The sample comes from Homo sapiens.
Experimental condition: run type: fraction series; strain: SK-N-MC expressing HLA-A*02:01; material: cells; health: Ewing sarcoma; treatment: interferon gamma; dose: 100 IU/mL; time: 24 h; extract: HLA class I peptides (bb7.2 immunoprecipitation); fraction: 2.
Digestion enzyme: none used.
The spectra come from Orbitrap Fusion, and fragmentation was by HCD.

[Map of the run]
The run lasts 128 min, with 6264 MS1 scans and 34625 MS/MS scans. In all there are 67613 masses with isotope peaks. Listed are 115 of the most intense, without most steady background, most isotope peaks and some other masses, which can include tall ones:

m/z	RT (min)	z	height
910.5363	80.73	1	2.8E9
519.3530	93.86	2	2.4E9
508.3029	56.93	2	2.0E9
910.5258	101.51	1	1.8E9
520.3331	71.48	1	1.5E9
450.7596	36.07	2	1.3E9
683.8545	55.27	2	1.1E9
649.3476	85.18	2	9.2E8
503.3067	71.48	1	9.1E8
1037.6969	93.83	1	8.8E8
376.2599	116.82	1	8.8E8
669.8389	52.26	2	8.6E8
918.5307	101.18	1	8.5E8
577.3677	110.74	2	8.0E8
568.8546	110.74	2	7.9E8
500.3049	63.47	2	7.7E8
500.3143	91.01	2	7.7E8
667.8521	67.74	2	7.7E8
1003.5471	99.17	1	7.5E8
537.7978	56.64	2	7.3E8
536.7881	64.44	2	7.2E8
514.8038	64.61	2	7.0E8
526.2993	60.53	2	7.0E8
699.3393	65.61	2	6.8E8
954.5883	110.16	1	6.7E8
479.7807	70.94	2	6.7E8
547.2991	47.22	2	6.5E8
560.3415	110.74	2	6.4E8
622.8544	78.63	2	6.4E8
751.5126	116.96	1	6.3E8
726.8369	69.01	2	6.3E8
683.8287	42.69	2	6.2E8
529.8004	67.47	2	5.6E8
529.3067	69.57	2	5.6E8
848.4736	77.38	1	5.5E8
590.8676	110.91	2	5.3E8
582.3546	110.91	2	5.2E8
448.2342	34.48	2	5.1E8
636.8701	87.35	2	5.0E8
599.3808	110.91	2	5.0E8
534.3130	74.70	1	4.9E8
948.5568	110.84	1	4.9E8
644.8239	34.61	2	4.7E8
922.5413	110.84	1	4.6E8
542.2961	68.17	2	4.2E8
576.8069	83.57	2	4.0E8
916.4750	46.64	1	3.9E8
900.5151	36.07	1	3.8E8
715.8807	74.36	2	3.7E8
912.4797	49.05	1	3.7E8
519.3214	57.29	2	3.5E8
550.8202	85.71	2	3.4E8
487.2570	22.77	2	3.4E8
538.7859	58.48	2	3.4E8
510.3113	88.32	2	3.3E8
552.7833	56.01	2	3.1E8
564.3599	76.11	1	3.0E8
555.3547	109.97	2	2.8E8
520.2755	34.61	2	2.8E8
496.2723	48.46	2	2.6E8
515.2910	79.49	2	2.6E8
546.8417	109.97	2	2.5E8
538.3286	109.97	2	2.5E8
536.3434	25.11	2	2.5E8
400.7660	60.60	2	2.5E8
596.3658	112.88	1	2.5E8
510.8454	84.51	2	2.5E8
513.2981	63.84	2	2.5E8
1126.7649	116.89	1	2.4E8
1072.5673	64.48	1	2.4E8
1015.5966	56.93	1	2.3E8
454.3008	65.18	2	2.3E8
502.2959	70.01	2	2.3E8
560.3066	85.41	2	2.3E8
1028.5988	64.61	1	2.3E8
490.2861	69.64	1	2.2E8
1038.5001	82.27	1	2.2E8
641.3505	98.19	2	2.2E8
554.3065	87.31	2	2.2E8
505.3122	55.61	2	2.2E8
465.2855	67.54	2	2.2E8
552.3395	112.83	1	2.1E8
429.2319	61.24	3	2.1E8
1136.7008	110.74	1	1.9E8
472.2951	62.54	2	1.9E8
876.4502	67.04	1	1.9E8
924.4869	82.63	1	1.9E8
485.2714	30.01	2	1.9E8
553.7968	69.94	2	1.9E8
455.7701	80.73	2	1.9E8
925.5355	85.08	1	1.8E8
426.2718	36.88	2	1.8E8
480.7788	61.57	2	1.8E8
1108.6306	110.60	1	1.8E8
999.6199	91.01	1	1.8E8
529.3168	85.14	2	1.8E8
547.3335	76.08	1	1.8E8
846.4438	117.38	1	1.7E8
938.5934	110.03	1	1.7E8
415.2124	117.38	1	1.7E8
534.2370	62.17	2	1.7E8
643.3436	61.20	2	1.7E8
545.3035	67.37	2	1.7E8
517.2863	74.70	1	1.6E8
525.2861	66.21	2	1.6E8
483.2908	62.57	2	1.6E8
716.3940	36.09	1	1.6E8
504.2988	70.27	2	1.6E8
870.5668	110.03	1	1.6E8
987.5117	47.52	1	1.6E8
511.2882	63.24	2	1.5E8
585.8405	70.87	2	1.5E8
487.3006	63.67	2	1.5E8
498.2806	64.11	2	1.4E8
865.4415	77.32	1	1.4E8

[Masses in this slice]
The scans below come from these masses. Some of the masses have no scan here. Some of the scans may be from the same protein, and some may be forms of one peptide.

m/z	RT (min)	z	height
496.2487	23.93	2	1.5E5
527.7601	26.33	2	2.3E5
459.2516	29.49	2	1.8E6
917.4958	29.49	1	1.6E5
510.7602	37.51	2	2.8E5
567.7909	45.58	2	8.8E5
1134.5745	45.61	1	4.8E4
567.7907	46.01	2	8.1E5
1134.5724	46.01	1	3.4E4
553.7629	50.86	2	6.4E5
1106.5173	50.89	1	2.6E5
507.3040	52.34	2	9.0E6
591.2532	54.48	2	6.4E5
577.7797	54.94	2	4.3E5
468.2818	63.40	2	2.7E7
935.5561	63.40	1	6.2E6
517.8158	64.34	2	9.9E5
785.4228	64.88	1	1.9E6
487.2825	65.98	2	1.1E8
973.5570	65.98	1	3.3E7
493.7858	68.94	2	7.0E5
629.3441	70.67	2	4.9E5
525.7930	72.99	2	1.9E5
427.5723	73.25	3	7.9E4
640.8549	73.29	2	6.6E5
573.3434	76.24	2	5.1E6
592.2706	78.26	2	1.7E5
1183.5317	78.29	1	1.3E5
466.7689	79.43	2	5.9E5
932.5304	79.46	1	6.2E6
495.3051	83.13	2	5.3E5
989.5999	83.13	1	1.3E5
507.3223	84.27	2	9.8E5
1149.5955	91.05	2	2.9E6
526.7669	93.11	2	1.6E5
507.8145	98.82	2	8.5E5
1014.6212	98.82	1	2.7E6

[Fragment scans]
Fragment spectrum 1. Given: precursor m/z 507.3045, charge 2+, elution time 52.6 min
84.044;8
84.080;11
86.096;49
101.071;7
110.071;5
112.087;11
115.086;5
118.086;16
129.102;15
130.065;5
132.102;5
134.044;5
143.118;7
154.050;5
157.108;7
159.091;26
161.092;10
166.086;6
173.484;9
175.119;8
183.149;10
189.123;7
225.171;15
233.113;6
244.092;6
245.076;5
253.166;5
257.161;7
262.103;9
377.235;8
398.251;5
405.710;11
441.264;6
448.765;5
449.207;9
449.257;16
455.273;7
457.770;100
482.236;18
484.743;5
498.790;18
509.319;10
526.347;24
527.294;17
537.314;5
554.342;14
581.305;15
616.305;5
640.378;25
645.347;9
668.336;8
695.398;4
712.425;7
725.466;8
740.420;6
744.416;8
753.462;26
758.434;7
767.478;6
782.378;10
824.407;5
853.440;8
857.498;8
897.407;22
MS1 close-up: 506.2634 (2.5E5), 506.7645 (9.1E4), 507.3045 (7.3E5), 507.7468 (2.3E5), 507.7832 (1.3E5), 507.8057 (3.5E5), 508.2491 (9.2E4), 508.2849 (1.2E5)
Marked peaks:
118.09,y1 +V
744.42,y7
857.50,y8 +L
398.25,b4
455.27,b5 +G
554.34,b6 +V
740.42,b7 +W
448.77,b8(2+) +R
257.16,y2-NH3
253.17,b2-NH3
537.31,b6-NH3
526.35,a6
712.43,a7
498.79,precursor-NH3(2+)
86.10,imm L/I
112.09,imm R-NH3
159.09,imm W
Sequence: RLAGGVWRV (75%) / RLAGVGWRV (25%)
Another sequence also explains some of the peaks.
Protein: Coiled-coil domain-containing protein 8 (CCDC8, Q9H0W5), if the peptide is right

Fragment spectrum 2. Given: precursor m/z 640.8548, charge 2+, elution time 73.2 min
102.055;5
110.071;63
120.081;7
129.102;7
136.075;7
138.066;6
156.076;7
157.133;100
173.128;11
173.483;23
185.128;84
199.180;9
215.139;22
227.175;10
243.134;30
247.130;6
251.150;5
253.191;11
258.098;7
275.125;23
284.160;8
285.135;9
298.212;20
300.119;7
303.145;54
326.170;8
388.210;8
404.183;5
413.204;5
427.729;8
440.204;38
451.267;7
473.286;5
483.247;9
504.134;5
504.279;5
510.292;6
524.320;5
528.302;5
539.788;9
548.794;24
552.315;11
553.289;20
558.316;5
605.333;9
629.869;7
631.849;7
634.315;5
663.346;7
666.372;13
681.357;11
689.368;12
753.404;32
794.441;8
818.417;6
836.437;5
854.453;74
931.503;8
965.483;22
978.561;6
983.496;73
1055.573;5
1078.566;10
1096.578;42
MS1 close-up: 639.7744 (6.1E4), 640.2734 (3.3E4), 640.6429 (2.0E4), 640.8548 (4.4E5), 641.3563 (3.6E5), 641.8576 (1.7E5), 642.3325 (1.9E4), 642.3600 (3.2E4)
Marked peaks:
303.15,y2 +HF
440.20,y3 +H
553.29,y4 +L
666.37,y5 +L
753.40,y6 +S
854.45,y7 +T
427.73,y7(2+)
983.50,y8 +E
1096.58,y9 +L
548.79,y9(2+)
605.33,y10(2+) +L
185.13,b2 +AL
298.21,b3 +L
528.30,b5 +ET
978.56,b9
558.32,b10(2+) +H
285.14,y2-H2O
836.44,y7-H2O
965.48,y8-H2O
483.25,y8-H2O(2+)
1078.57,y9-H2O
539.79,y9-H2O(2+)
510.29,b5-H2O
157.13,a2
631.85,precursor-H2O(2+)
199.18,int. LL-CO
215.14,int. LE-CO
227.18,int. LL
243.13,int. LE
247.13,int. HH-CO
251.15,int. LH
275.13,int. HH
388.21,int. LHH
451.27,int. SLLH
102.06,imm E
110.07,imm H
120.08,imm F
Sequence: ALLETSLLHHF (99%)
Protein: Pecanex-like protein 4 (PCNX4, Q63HM2)

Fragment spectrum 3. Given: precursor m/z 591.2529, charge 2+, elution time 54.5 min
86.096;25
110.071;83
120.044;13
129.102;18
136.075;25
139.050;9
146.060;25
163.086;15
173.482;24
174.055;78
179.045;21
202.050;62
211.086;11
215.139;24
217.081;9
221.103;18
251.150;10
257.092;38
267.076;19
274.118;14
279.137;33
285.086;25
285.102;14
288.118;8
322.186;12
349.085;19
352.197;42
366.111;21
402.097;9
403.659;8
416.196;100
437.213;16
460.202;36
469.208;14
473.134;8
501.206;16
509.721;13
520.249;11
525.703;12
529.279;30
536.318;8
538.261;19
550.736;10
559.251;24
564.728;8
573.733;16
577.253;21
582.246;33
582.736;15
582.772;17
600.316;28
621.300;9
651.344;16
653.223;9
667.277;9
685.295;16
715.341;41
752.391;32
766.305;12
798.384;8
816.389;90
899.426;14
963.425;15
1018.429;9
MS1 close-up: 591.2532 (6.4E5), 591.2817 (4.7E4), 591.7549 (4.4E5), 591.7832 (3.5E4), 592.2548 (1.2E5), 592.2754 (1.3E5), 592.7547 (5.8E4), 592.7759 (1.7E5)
Marked peaks: no assignments
Sequence: none found

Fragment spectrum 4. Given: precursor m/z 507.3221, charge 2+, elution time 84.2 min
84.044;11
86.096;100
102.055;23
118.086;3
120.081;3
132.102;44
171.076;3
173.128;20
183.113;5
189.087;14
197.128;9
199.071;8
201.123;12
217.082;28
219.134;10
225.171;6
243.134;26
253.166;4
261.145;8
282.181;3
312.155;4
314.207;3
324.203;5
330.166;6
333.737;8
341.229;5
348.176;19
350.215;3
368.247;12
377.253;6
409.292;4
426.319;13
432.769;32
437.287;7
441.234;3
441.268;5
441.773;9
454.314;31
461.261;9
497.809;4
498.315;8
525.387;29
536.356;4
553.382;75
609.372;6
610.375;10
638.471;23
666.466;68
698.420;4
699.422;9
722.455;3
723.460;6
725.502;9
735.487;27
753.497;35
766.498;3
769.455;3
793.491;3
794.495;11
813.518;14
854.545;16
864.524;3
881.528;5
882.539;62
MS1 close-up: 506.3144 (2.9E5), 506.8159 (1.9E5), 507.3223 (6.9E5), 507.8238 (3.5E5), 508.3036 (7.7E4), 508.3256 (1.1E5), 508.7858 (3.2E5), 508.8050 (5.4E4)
Marked peaks:
132.10,y1 +L
261.15,y2 +E
348.18,y3 +S
461.26,y4 +I
341.23,b3 +RLA
454.31,b4 +L
553.38,b5 +V
666.47,b6 +I
333.74,b6(2+)
753.50,b7 +S
377.25,b7(2+)
882.54,b8 +E
441.77,b8(2+)
243.13,y2-H2O
330.17,y3-H2O
253.17,b2-NH3
324.20,b3-NH3
437.29,b4-NH3
536.36,b5-NH3
735.49,b7-H2O
368.25,b7-H2O(2+)
864.52,b8-H2O
432.77,b8-H2O(2+)
426.32,a4
525.39,a5
638.47,a6
725.50,a7
854.55,a8
498.32,precursor-H2O(2+)
173.13,int. IS-CO
183.11,int. IS-H2O
189.09,int. SE-CO
199.07,int. SE-H2O
201.12,int. IS
217.08,int. SE
84.04,imm E-H2O
86.10,imm L/I
102.06,imm E
Sequence: RLALVISEL (99%)
Protein: Tripartite motif-containing protein 26 (TRIM26, Q12899)

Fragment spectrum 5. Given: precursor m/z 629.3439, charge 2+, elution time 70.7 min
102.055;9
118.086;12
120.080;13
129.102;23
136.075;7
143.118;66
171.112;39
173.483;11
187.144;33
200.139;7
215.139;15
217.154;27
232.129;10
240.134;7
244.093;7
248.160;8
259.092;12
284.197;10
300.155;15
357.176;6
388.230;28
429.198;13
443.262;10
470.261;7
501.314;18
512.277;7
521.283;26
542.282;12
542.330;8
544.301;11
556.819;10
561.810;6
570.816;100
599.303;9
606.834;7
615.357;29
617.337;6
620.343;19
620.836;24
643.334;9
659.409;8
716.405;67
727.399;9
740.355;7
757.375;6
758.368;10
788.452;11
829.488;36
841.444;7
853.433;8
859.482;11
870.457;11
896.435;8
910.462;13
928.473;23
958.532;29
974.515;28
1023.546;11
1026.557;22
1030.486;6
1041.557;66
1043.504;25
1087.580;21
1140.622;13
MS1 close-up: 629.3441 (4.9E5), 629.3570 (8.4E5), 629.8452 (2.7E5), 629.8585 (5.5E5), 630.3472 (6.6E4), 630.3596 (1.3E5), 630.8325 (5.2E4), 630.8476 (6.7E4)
Marked peaks:
118.09,y1 +V
232.13,y2 +N
388.23,y3 +R
501.31,y4 +I
615.36,y5 +N
716.41,y6 +T
829.49,y7 +L
958.53,y8 +E
1087.58,y9 +E
171.11,b2 +GL
300.16,b3 +E
429.20,b4 +E
542.28,b5 +L
643.33,b6 +T
757.38,b7 +N
870.46,b8 +I
1026.56,b9 +R
853.43,b8-NH3
143.12,a2
620.34,precursor-H2O(2+)
620.84,precursor-NH3(2+)
187.14,int. LT-CO
215.14,int. LT
259.09,int. EE
102.06,imm E
Sequence: GLEELTNIRNV (99%)
Protein: Protein fuzzy homolog (FUZ, Q9BT04)

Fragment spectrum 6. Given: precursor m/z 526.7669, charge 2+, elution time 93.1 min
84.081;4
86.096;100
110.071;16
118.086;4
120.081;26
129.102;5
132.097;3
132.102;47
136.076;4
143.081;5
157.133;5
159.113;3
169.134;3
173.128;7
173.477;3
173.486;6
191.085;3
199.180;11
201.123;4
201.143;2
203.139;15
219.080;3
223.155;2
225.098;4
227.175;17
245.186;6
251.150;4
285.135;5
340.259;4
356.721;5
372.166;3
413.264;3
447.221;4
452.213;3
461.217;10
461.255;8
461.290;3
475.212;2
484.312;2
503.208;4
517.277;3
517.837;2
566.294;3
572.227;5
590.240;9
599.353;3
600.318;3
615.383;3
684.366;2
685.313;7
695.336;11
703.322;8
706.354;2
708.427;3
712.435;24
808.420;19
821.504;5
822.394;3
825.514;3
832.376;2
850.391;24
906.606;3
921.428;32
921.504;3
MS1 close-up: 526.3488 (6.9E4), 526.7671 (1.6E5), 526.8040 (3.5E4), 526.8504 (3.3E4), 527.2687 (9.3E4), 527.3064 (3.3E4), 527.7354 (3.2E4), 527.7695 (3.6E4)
Marked peaks:
132.10,y1 +I
203.14,y2 +A
219.08,b2 +SM
503.21,b4 +FH
590.24,b5 +S
703.32,b6 +L
850.39,b7 +F
921.43,b8 +A
461.22,b8(2+)
572.23,b5-H2O
685.31,b6-H2O
832.38,b7-H2O
452.21,b8-H2O(2+)
191.09,a2
475.21,a4
822.39,a7
173.13,int. SL-CO
201.12,int. SL
225.10,int. HS
285.14,int. FH
372.17,int. FHS
86.10,imm L/I
110.07,imm H
120.08,imm F
Sequence: SMFHSLFAI (99%)
Protein: Trafficking protein particle complex subunit 4 (TRAPPC4, Q9Y296)

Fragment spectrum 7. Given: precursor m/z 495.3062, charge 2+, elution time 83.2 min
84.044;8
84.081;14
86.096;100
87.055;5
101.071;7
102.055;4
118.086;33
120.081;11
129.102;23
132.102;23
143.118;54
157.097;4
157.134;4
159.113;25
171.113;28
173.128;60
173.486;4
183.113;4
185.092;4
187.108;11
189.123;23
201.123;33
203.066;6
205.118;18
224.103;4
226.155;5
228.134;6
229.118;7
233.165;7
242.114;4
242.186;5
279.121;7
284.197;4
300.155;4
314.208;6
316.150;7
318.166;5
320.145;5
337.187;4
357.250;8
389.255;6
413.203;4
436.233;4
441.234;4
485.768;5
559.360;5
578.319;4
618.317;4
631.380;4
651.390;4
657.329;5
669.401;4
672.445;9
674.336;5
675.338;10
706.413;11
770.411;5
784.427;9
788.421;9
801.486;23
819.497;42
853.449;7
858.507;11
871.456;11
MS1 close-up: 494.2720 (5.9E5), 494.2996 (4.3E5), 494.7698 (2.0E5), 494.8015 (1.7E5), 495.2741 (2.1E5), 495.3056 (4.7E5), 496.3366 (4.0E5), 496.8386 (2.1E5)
Marked peaks:
132.10,y1 +I
189.12,y2 +G
318.17,y3 +E
578.32,y5 +FI
706.41,y6 +K
819.50,y7 +L
171.11,b2 +AV
284.20,b3 +L
559.36,b5 +KF
672.45,b6 +I
801.49,b7 +E
858.51,b8 +G
300.16,y3-H2O
143.12,a2
242.19,int. LK
389.26,int. LKF
84.04,imm E-H2O
84.08,imm K-NH3
86.10,imm L/I
102.06,imm E
120.08,imm F
Sequence: AVLKFIEGI (99%)
Protein: RNA cytidine acetyltransferase (NAT10, Q9H0A0)

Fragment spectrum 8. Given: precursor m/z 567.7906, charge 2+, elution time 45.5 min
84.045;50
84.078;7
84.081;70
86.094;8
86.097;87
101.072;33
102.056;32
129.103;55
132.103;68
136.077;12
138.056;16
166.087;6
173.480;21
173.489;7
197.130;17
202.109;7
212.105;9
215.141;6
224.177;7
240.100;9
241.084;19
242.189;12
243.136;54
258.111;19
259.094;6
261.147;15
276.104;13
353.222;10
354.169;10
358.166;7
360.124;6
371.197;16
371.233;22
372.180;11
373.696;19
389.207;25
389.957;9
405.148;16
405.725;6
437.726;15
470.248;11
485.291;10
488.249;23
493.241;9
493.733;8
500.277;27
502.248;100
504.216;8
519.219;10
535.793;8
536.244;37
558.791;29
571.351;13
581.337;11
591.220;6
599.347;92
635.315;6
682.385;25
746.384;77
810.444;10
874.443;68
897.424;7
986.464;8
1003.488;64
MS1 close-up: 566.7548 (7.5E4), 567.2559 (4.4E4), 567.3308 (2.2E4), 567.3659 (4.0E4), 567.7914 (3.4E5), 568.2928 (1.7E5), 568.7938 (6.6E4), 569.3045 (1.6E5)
Marked peaks:
132.10,y1 +L
261.15,y2 +E
389.21,y3 +Q
536.24,y4 +M(ox)
635.32,y5 +V
242.19,b2 +KL
371.23,b3 +E
500.28,b4 +E
599.35,b5 +V
746.38,b6 +M(ox)
373.70,b6(2+)
874.44,b7 +Q
437.73,b7(2+)
1003.49,b8 +E
502.25,b8(2+)
243.14,y2-H2O
371.20,y3-H2O
372.18,y3-NH3
519.22,y4-NH3
224.18,b2-H2O
353.22,b3-H2O
581.34,b5-H2O
682.39,b6-CH4SO
810.44,b7-CH4SO
986.46,b8-NH3
493.24,b8-H2O(2+)
493.73,b8-NH3(2+)
571.35,a5
535.79,precursor-CH4SO(2+)
558.79,precursor-H2O(2+)
240.10,int. QE-H2O
241.08,int. EE-H2O
258.11,int. QE
259.09,int. EE
276.10,int. M(ox)Q
358.17,int. EEV
405.15,int. M(ox)QE
504.22,int. EVM(ox)Q
84.05,imm E-H2O
84.08,imm K-NH3
86.10,imm L/I
101.07,imm Q
102.06,imm E
Sequence: KLEEVM(ox)QEL (99%)
Protein: Coronin-1B (CORO1B, Q9BR76)

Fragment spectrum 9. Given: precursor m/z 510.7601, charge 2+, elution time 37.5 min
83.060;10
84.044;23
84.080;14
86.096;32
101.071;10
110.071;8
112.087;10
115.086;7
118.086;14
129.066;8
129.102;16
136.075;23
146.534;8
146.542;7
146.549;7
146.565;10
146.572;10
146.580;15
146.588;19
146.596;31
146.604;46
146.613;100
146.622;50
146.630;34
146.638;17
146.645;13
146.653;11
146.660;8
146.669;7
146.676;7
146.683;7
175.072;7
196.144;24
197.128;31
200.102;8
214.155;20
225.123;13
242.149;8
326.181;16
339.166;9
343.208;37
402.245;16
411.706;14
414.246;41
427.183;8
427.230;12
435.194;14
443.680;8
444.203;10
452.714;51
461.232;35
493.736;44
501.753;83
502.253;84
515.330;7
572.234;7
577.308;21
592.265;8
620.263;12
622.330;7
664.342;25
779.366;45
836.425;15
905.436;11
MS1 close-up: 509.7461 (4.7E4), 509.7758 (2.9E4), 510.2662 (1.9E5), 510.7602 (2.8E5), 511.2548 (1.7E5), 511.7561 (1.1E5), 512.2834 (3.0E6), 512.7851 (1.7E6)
Marked peaks:
343.21,y3 +PRA
414.25,y4 +A
577.31,y5 +Y
664.34,y6 +S
779.37,y7 +D
242.15,b2 +QL
326.18,y3-NH3
225.12,b2-NH3
339.17,b3-H2O
427.18,b4-NH3
101.07,a1
214.16,a2
501.75,precursor-H2O(2+)
84.04,imm Q-NH3
86.10,imm L/I
112.09,imm R-NH3
136.08,imm Y
502.25,precursor-H2O(2+) M+1
Sequence: QLDSYAPRA (99%)
Protein: Trafficking protein particle complex subunit 4 (TRAPPC4, Q9Y296)

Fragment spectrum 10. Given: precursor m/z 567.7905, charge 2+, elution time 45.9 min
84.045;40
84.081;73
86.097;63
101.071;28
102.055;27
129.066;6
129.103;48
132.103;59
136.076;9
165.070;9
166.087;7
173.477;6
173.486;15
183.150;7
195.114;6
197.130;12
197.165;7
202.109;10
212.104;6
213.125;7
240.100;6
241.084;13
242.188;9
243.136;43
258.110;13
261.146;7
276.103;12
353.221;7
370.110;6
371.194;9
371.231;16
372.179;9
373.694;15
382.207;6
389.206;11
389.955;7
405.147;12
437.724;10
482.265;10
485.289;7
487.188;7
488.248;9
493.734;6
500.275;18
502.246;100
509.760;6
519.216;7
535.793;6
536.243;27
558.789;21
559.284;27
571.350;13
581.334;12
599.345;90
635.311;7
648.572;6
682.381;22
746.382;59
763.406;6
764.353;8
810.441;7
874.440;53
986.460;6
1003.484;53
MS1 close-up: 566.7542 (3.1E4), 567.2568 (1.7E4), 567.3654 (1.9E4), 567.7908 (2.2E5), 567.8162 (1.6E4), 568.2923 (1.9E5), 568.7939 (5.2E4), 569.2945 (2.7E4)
The same precursor as scan 8 and at about the same time. The peaks in common include that scan's b7(2+), b8, b8(2+), y1, y2, y3, y4 and y5.
Marked peaks:
132.10,y1 +L
261.15,y2 +E
389.21,y3 +Q
536.24,y4 +M(ox)
635.31,y5 +V
764.35,y6 +E
242.19,b2 +KL
371.23,b3 +E
500.28,b4 +E
599.35,b5 +V
746.38,b6 +M(ox)
373.69,b6(2+)
874.44,b7 +Q
437.72,b7(2+)
1003.48,b8 +E
502.25,b8(2+)
243.14,y2-H2O
371.19,y3-H2O
372.18,y3-NH3
519.22,y4-NH3
353.22,b3-H2O
482.27,b4-H2O
581.33,b5-H2O
682.38,b6-CH4SO
810.44,b7-CH4SO
986.46,b8-NH3
493.73,b8-NH3(2+)
571.35,a5
535.79,precursor-CH4SO(2+)
558.79,precursor-H2O(2+)
559.28,precursor-NH3(2+)
240.10,int. QE-H2O
258.11,int. QE
276.10,int. M(ox)Q
405.15,int. M(ox)QE
84.05,imm E-H2O
84.08,imm K-NH3
86.10,imm L/I
101.07,imm Q
102.06,imm E
Sequence: KLEEVM(ox)QEL (99%)
Protein: Coronin-1B (CORO1B, Q9BR76)

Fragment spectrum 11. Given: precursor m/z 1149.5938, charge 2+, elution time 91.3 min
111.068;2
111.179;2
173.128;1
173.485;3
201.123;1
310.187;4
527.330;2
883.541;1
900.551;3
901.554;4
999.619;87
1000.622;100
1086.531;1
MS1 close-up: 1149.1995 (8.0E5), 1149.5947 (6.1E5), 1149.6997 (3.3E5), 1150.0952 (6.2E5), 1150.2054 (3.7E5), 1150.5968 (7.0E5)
Marked peaks: no assignments
Sequence: none found

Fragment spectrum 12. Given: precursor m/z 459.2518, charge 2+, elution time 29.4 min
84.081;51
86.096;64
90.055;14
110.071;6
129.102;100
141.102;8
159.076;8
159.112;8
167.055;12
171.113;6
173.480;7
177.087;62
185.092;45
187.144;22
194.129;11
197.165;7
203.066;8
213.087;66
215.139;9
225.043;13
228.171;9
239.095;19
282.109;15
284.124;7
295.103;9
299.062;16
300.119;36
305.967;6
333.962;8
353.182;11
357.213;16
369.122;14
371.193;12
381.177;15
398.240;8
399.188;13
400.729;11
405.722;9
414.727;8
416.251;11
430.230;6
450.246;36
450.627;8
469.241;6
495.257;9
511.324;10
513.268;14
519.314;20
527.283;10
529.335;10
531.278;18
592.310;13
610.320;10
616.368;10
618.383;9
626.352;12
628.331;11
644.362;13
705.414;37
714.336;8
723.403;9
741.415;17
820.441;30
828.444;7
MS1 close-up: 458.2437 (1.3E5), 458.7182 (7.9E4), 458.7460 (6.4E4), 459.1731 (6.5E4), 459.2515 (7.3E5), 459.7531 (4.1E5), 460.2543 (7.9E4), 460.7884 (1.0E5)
Marked peaks:
90.06,y1 +A
177.09,y2 +S
519.31,y5 +KTI
618.38,y6 +V
705.41,y7 +S
820.44,y8 +D
213.09,b2 +PD
300.12,b3 +S
399.19,b4 +V
527.28,b5 +K
628.33,b6 +T
741.42,b7 +I
828.44,b8 +S
414.73,b8(2+)
159.08,y2-H2O
282.11,b3-H2O
381.18,b4-H2O
610.32,b6-H2O
723.40,b7-H2O
405.72,b8-H2O(2+)
185.09,a2
371.19,a4
450.25,precursor-H2O(2+)
187.14,int. TI-CO
203.07,int. DS
215.14,int. TI
228.17,int. VK
416.25,int. SVKT
430.23,int. DSVK
84.08,imm K-NH3
86.10,imm L/I
Sequence: PDSVKTISA (99%)
Protein: Dihydropyrimidinase-related protein 2 (DPYSL2, Q16555)

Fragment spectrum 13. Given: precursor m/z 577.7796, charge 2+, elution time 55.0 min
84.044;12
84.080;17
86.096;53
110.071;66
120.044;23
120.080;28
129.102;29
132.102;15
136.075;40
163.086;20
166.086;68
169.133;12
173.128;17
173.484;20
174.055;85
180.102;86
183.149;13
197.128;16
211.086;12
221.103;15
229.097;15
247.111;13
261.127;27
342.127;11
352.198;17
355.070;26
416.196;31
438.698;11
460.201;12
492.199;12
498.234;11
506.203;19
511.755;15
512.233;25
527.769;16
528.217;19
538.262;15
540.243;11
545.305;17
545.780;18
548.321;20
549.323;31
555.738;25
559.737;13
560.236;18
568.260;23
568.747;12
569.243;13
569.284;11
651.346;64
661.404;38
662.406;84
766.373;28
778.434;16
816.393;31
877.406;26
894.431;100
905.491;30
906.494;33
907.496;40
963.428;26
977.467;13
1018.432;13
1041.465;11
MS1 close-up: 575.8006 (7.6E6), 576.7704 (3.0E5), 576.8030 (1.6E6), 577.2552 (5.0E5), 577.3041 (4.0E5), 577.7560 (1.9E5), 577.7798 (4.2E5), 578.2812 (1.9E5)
Marked peaks:
132.10,y1 +L
651.35,y5
766.37,y6 +D
894.43,y7 +Q
1041.47,y8 +M(ox)
261.13,b2 +LM(ox)
438.70,b7(2+)
512.23,b8(2+) +F
877.41,y7-NH3
977.47,y8-CH4SO
197.13,b2-CH4SO
545.78,precursor-CH4SO(2+)
84.04,imm Q-NH3
86.10,imm L/I
120.08,imm F
Sequence: LM(ox)QDTRDFL (99%)
Protein: Tripartite motif-containing protein 26 (TRIM26, Q12899)

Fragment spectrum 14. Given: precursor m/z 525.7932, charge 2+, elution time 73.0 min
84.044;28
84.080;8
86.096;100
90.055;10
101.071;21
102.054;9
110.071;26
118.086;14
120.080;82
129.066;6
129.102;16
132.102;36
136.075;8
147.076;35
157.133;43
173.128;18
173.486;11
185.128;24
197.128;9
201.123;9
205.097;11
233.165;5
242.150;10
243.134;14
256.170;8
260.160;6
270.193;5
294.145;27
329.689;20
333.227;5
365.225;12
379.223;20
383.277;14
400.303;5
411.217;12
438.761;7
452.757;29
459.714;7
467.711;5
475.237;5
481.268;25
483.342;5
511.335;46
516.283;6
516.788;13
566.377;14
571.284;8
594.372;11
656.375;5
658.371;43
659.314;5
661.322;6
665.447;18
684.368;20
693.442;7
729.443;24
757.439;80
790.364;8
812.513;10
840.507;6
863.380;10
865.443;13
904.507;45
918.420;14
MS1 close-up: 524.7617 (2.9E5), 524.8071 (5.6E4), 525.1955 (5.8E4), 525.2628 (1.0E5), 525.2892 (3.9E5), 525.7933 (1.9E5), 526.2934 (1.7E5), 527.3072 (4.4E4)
Marked peaks:
90.06,y1 +A
147.08,y2 +G
294.15,y3 +F
270.19,b2 +RL
383.28,b3 +L
511.34,b4 +Q
256.17,b4(2+)
658.37,b5 +M(ox)
329.69,b5(2+)
757.44,b6 +V
379.22,b6(2+)
904.51,b7 +F
452.76,b7(2+)
481.27,b8(2+) +G
129.07,y2-H2O
594.37,b5-CH4SO
693.44,b6-CH4SO
840.51,b7-CH4SO
483.34,a4
729.44,a6
516.79,precursor-H2O(2+)
205.10,int. FG
242.15,int. LQ
84.04,imm Q-NH3
86.10,imm L/I
101.07,imm Q
120.08,imm F
Sequence: RLLQM(ox)VFGA (99%)
Protein: Protein fuzzy homolog (FUZ, Q9BT04)

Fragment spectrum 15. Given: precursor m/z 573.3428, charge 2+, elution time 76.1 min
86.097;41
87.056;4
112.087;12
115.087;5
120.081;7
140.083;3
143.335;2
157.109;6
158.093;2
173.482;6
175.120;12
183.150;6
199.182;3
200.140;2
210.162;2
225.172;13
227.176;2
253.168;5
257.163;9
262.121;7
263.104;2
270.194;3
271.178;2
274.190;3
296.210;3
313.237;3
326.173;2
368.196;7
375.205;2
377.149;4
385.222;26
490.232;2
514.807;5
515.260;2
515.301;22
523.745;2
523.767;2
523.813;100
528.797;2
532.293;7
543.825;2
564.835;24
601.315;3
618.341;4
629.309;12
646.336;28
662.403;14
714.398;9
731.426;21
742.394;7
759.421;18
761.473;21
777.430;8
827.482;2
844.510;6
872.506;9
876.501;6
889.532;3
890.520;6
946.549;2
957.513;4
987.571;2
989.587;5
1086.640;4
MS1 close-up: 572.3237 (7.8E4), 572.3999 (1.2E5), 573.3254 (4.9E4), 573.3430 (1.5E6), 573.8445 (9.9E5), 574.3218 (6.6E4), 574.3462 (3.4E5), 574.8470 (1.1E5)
Marked peaks:
274.19,y2 +RV
761.47,y6
876.50,y7 +D
989.59,y8 +L
270.19,b2 +RL
385.22,b3 +D
532.29,b4 +F
646.34,b5 +N
759.42,b6 +L
872.51,b7 +I
514.81,b8(2+) +R
257.16,y2-NH3
253.17,b2-NH3
368.20,b3-NH3
515.26,b4-NH3
629.31,b5-NH3
742.39,b6-NH3
618.34,a5
731.43,a6
844.51,a7
564.84,precursor-NH3(2+)
199.18,int. LI-CO
227.18,int. LI
262.12,int. FN
263.10,int. DF
375.21,int. FNL
377.15,int. DFN
490.23,int. LDFN
86.10,imm L/I
87.06,imm N
112.09,imm R-NH3
120.08,imm F
Sequence: RLDFNLIRV (99%)
Protein: Bifunctional purine biosynthesis protein ATIC (ATIC, P31939)

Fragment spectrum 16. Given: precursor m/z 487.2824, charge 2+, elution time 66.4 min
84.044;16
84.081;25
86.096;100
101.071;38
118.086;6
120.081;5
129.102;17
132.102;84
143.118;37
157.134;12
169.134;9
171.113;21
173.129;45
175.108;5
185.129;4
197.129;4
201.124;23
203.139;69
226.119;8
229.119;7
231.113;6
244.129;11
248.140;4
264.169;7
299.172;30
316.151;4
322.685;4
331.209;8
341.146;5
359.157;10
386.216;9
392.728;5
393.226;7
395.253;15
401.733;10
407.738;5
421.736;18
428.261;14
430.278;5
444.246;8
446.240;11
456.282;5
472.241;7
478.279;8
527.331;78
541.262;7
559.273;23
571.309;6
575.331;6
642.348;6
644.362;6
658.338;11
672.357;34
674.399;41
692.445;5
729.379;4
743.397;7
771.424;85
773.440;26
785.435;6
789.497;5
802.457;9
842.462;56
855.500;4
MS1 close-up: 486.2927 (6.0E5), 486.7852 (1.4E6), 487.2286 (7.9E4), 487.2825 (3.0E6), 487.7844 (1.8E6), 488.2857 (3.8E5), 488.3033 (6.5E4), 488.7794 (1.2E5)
Marked peaks:
132.10,y1 +L
203.14,y2 +A
773.44,y7
201.12,b2 +SL
316.15,b3 +D
444.25,b4 +K
559.27,b5 +D
672.36,b6 +I
771.42,b7 +V
386.22,b7(2+)
842.46,b8 +A
421.74,b8(2+)
185.13,y2-H2O
541.26,b5-H2O
173.13,a2
644.36,a6
478.28,precursor-H2O(2+)
229.12,int. LD
244.13,int. DK
359.16,int. DKD
456.28,int. KDIV
472.24,int. LDKD
84.08,imm K-NH3
86.10,imm L/I
Sequence: SLDKDIVAL (99%)
Protein: DNA topoisomerase 2-alpha (TOP2A, P11388)
Looks chimeric with: GLQFPVGRV, charge 2, m/z 486.79; its peaks: y1 118.09, b2 171.11, b3 299.17, y3 331.21, y4 430.28, b4 446.24, y5 527.33, y6 674.40, y7 802.46

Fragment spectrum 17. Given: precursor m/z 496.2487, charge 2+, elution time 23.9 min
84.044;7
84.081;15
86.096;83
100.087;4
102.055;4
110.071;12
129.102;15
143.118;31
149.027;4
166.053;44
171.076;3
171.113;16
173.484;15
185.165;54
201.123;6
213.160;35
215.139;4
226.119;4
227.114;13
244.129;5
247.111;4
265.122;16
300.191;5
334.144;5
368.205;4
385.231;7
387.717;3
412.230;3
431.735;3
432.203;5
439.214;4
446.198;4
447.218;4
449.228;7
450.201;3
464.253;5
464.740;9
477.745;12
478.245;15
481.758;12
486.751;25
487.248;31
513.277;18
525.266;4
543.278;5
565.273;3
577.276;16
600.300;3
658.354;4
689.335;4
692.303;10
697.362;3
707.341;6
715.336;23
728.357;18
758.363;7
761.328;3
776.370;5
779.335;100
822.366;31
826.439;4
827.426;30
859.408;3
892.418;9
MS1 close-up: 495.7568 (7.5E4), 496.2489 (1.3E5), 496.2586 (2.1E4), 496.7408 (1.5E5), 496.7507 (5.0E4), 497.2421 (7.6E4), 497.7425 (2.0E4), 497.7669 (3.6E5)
Marked peaks:
166.05,y1 +M(ox)
334.14,y3 +PA
577.28,y5 +SR
692.30,y6 +D
779.34,y7 +S
892.42,y8 +L
213.16,b2 +VL
300.19,b3 +S
658.35,b6 +DSR
826.44,b8 +PA
102.06,y1-CH4SO
513.28,y5-CH4SO
715.34,y7-CH4SO
761.33,y7-H2O
185.17,a2
201.12,int. LS
412.23,int. SRPA
446.20,int. SDSR
86.10,imm L/I
Sequence: VLSDSRPAM(ox) (99%)
Protein: Coronin-1B (CORO1B, Q9BR76)
Looks chimeric with: GLDKEGQVM(ox), charge 2, m/z 496.74; its peaks: b2 171.11, y2 265.12, y4 450.20, b5 543.28, b6 600.30, y6 707.34, b7 728.36, y7 822.37, b8 827.43

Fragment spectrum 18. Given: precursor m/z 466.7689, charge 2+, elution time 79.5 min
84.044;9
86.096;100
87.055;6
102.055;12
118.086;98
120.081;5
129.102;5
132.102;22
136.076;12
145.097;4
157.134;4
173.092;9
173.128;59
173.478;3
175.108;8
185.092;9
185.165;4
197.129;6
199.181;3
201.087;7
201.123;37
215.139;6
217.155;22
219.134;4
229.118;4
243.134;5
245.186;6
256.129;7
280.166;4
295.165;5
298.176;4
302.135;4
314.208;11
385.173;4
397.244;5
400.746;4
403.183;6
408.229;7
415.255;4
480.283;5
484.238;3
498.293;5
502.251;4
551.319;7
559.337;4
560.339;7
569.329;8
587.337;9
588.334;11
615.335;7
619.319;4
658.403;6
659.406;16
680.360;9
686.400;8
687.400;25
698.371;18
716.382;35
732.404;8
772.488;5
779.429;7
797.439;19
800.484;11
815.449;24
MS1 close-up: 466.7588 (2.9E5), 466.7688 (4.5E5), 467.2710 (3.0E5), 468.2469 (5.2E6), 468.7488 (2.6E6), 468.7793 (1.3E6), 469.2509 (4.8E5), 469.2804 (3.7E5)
Marked peaks:
118.09,y1 +V
217.16,y2 +V
201.12,b2 +SL
314.21,b3 +L
415.26,b4 +T
587.34,b6 +TA
716.38,b7 +E
815.45,b8 +V
397.24,b4-H2O
498.29,b5-H2O
569.33,b6-H2O
698.37,b7-H2O
797.44,b8-H2O
173.13,a2
145.10,int. TA-CO
173.09,int. TA
197.13,int. LT-H2O
201.09,int. AE
215.14,int. LT
229.12,int. EV
302.14,int. TAE
403.18,int. TTAE
84.04,imm E-H2O
86.10,imm L/I
102.06,imm E
Sequence: SLLTTAEVV (99%)
Protein: 60 kDa heat shock protein, mitochondrial (HSPD1, P10809)

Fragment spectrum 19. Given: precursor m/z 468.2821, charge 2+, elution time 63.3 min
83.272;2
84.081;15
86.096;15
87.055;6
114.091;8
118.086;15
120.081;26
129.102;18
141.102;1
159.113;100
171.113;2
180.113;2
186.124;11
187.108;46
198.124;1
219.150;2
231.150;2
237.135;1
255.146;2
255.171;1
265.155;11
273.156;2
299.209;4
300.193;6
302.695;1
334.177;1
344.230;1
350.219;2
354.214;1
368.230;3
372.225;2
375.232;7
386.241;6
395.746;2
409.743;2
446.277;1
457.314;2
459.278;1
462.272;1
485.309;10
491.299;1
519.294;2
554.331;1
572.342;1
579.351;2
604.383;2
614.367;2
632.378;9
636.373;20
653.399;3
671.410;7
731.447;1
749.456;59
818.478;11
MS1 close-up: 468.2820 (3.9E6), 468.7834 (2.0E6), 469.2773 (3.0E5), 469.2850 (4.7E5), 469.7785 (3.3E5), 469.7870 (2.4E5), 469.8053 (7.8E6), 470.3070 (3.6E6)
Marked peaks:
118.09,y1 +V
265.16,y2 +F
579.35,y5 +KSV
636.37,y6 +G
749.46,y7 +L
375.23,y7(2+)
187.11,b2 +SV
300.19,b3 +L
485.31,b5 +GK
572.34,b6 +S
671.41,b7 +V
818.48,b8 +F
409.74,b8(2+)
731.45,y7-H2O
554.33,b6-H2O
653.40,b7-H2O
159.11,a2
457.31,a5
459.28,precursor-H2O(2+)
171.11,int. LG
186.12,int. GK
255.15,int. GKS-H2O
273.16,int. GKS
299.21,int. LGK
334.18,int. SVF
372.23,int. GKSV
386.24,int. LGKS
462.27,int. KSVF
84.08,imm K-NH3
86.10,imm L/I
120.08,imm F
Sequence: SVLGKSVFV (99%)
Protein: 5'-3' exoribonuclease 1 (XRN1, Q8IZH2)

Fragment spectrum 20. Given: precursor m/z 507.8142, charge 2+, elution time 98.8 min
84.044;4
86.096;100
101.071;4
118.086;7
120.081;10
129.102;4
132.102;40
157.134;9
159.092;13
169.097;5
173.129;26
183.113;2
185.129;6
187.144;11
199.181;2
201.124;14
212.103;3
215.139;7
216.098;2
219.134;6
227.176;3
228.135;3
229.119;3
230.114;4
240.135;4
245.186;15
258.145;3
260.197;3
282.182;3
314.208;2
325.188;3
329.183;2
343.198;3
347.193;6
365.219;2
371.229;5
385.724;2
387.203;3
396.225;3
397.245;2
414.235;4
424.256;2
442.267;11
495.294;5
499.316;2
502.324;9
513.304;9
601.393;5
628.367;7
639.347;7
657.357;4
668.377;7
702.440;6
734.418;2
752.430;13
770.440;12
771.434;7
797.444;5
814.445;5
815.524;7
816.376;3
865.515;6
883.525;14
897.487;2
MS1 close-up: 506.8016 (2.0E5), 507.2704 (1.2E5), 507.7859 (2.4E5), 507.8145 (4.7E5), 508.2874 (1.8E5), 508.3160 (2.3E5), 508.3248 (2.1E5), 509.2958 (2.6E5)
Marked peaks:
132.10,y1 +L
245.19,y2 +L
502.32,y5 +GSI
601.39,y6 +V
185.13,b2 +AL
343.20,b4 +GT
414.24,b5 +A
513.30,b6 +V
657.36,b8 +GS
770.44,b9 +I
883.53,b10 +L
227.18,y2-H2O
325.19,b4-H2O
396.23,b5-H2O
495.29,b6-H2O
639.35,b8-H2O
752.43,b9-H2O
865.52,b10-H2O
157.13,a2
212.10,int. GTA-H2O
228.14,int. AVG
230.11,int. GTA
240.14,int. GSI-H2O
258.15,int. GSI
314.21,int. SIL
329.18,int. GTAV
371.23,int. GSIL
86.10,imm L/I
Sequence: ALGTAVGSILL (99%)
Protein: WD repeat-containing protein 43 (WDR43, Q15061)
Looks chimeric with: SIWPALTQV, charge 2, m/z 507.79; its peaks: y1 118.09, b2 201.12, y3 347.19, b3 387.20, y6 628.37, b6 668.38, y7 814.45, b8 897.49

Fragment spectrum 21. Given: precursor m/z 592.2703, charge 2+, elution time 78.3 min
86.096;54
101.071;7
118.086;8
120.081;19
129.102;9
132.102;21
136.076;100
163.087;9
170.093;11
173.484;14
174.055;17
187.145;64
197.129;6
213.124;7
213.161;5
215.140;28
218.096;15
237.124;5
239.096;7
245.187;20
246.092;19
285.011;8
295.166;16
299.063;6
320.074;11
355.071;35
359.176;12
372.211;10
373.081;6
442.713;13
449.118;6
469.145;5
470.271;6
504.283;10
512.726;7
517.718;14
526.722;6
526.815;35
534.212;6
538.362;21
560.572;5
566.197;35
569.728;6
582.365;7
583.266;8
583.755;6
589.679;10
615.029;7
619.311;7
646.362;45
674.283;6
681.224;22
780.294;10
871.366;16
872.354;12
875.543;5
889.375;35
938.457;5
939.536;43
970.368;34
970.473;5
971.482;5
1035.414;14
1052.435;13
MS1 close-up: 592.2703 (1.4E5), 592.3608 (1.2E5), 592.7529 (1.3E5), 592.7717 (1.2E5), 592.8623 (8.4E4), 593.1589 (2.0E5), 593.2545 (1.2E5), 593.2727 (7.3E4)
Marked peaks:
132.10,y1 +L
295.17,y2 +Y
938.46,y8
246.09,b2 +NM
359.18,b3 +L
674.28,b6 +GEE
889.38,b8 +NT
1052.44,b9 +Y
871.37,b8-H2O
872.35,b8-NH3
1035.41,b9-NH3
218.10,a2
583.27,precursor-H2O(2+)
583.76,precursor-NH3(2+)
86.10,imm L/I
136.08,imm Y
Sequence: NMLGEENTYL (99%)
Protein: Solute carrier family 25 member 3 (SLC25A3, Q00325)

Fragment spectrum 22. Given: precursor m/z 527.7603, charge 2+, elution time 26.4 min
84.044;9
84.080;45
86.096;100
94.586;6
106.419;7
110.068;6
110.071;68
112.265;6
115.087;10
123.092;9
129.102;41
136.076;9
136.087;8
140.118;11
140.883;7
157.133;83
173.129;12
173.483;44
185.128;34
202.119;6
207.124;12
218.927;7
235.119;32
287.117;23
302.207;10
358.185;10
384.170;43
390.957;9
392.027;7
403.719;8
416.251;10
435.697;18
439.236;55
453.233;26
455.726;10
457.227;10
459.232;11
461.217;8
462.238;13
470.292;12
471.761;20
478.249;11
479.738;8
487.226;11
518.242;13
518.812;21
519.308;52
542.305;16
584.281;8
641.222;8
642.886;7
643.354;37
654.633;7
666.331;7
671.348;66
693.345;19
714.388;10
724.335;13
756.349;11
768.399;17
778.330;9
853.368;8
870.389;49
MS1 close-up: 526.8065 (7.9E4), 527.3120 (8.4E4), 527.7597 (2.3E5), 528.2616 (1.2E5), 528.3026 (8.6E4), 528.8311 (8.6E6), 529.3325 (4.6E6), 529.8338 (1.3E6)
Marked peaks:
287.12,y2 +HM
384.17,y3 +P
756.35,y6 +SRE
870.39,y7 +N
435.70,y7(2+)
185.13,b2 +AL
542.31,b5 +NSR
671.35,b6 +E
768.40,b7 +P
453.23,b8(2+) +H
853.37,y7-NH3
157.13,a2
643.35,a6
207.12,int. PH-CO
235.12,int. PH
358.19,int. NSR
487.23,int. NSRE
84.04,imm E-H2O
86.10,imm L/I
110.07,imm H
Sequence: ALNSREPHM (99%)
Protein: WD repeat-containing protein 43 (WDR43, Q15061)

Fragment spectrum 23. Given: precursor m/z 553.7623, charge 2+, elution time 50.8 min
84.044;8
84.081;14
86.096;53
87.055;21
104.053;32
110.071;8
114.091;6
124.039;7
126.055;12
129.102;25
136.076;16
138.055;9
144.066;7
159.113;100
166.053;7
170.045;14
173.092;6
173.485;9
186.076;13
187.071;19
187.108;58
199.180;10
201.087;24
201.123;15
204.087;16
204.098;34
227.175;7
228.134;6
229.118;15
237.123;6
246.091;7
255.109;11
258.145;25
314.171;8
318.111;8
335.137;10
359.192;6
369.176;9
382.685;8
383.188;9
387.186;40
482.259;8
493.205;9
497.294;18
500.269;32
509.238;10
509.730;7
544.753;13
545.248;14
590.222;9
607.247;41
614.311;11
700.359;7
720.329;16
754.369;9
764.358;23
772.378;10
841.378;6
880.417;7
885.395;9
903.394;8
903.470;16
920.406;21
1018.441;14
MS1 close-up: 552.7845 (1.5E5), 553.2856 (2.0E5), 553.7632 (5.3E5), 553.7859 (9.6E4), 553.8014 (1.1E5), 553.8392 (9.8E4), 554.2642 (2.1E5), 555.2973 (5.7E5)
Marked peaks:
204.10,y2 +NA
335.14,y3 +M
493.21,y5 +GT
607.25,y6 +N
720.33,y7 +I
920.41,y9 +AE
187.11,b2 +SV
258.15,b3 +A
387.19,b4 +E
500.27,b5 +I
614.31,b6 +N
772.38,b8 +GT
187.07,y2-NH3
318.11,y3-NH3
590.22,y6-NH3
903.39,y9-NH3
369.18,b4-H2O
482.26,b5-H2O
754.37,b8-H2O
159.11,a2
359.19,a4
544.75,precursor-H2O(2+)
545.25,precursor-NH3(2+)
173.09,int. AE-CO
201.09,int. AE
228.13,int. IN
246.09,int. MN
314.17,int. AEI
84.04,imm E-H2O
86.10,imm L/I
87.06,imm N
104.05,imm M
Sequence: SVAEINGTMNA (99%)
Protein: Septin-6 (SEPTIN6, Q14141)

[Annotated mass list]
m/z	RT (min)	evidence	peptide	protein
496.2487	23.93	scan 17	VLSDSRPAM(ox)	CORO1B
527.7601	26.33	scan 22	ALNSREPHM	WDR43
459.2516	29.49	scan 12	PDSVKTISA	DPYSL2
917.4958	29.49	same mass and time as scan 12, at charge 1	PDSVKTISA	DPYSL2
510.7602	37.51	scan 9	QLDSYAPRA	TRAPPC4
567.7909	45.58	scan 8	KLEEVM(ox)QEL	CORO1B
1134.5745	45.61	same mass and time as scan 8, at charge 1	KLEEVM(ox)QEL	CORO1B
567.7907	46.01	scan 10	KLEEVM(ox)QEL	CORO1B
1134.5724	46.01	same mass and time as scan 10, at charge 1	KLEEVM(ox)QEL	CORO1B
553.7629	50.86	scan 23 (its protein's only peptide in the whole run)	SVAEINGTMNA	SEPTIN6 (rests on one peptide)
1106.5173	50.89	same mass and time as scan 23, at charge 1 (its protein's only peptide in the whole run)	SVAEINGTMNA	SEPTIN6 (rests on one peptide)
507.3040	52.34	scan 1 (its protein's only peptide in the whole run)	RLAGGVWRV (uncertain)	CCDC8, if the peptide is right (rests on one peptide)
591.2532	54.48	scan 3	not assigned	-
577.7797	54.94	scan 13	LM(ox)QDTRDFL	TRIM26
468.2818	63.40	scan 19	SVLGKSVFV	XRN1
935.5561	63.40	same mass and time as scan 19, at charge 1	SVLGKSVFV	XRN1
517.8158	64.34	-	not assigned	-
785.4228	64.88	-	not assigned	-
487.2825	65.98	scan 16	SLDKDIVAL	TOP2A
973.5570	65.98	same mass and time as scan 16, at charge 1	SLDKDIVAL	TOP2A
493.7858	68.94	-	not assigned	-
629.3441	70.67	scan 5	GLEELTNIRNV	FUZ
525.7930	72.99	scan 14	RLLQM(ox)VFGA	FUZ
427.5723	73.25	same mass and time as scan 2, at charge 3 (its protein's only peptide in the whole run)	ALLETSLLHHF	PCNX4 (rests on one peptide)
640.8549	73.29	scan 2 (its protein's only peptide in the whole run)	ALLETSLLHHF	PCNX4 (rests on one peptide)
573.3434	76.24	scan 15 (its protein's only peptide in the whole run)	RLDFNLIRV	ATIC (rests on one peptide)
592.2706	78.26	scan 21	NMLGEENTYL	SLC25A3
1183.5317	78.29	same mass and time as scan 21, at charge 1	NMLGEENTYL	SLC25A3
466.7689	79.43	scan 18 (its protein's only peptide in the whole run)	SLLTTAEVV	HSPD1 (rests on one peptide)
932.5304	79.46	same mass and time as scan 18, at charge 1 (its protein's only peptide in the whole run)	SLLTTAEVV	HSPD1 (rests on one peptide)
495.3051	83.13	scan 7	AVLKFIEGI	NAT10
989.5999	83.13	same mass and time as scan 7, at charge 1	AVLKFIEGI	NAT10
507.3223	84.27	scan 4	RLALVISEL	TRIM26
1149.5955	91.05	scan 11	not assigned	-
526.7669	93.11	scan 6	SMFHSLFAI	TRAPPC4
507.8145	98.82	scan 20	ALGTAVGSILL	WDR43
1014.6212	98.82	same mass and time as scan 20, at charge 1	ALGTAVGSILL	WDR43

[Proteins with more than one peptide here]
- Scans 4 and 13: 2 peptides of Tripartite motif-containing protein 26 (TRIM26, Q12899). These scans cover residues 234-242 and 253-261 of its 539 residues.
- Scans 5 and 14: 2 peptides of Protein fuzzy homolog (FUZ, Q9BT04). These scans cover residues 97-105 and 111-121 of its 418 residues.
- Scans 6 and 9: 2 peptides of Trafficking protein particle complex subunit 4 (TRAPPC4, Q9Y296). These scans cover residues 18-26 and 113-121 of its 219 residues.
- Scans 8, 10 and 17: 2 peptides of Coronin-1B (CORO1B, Q9BR76). These scans cover residues 411-419 and 452-460 of its 489 residues.
- Scans 20 and 22: 2 peptides of WD repeat-containing protein 43 (WDR43, Q15061). These scans cover residues 98-108 and 363-371 of its 677 residues.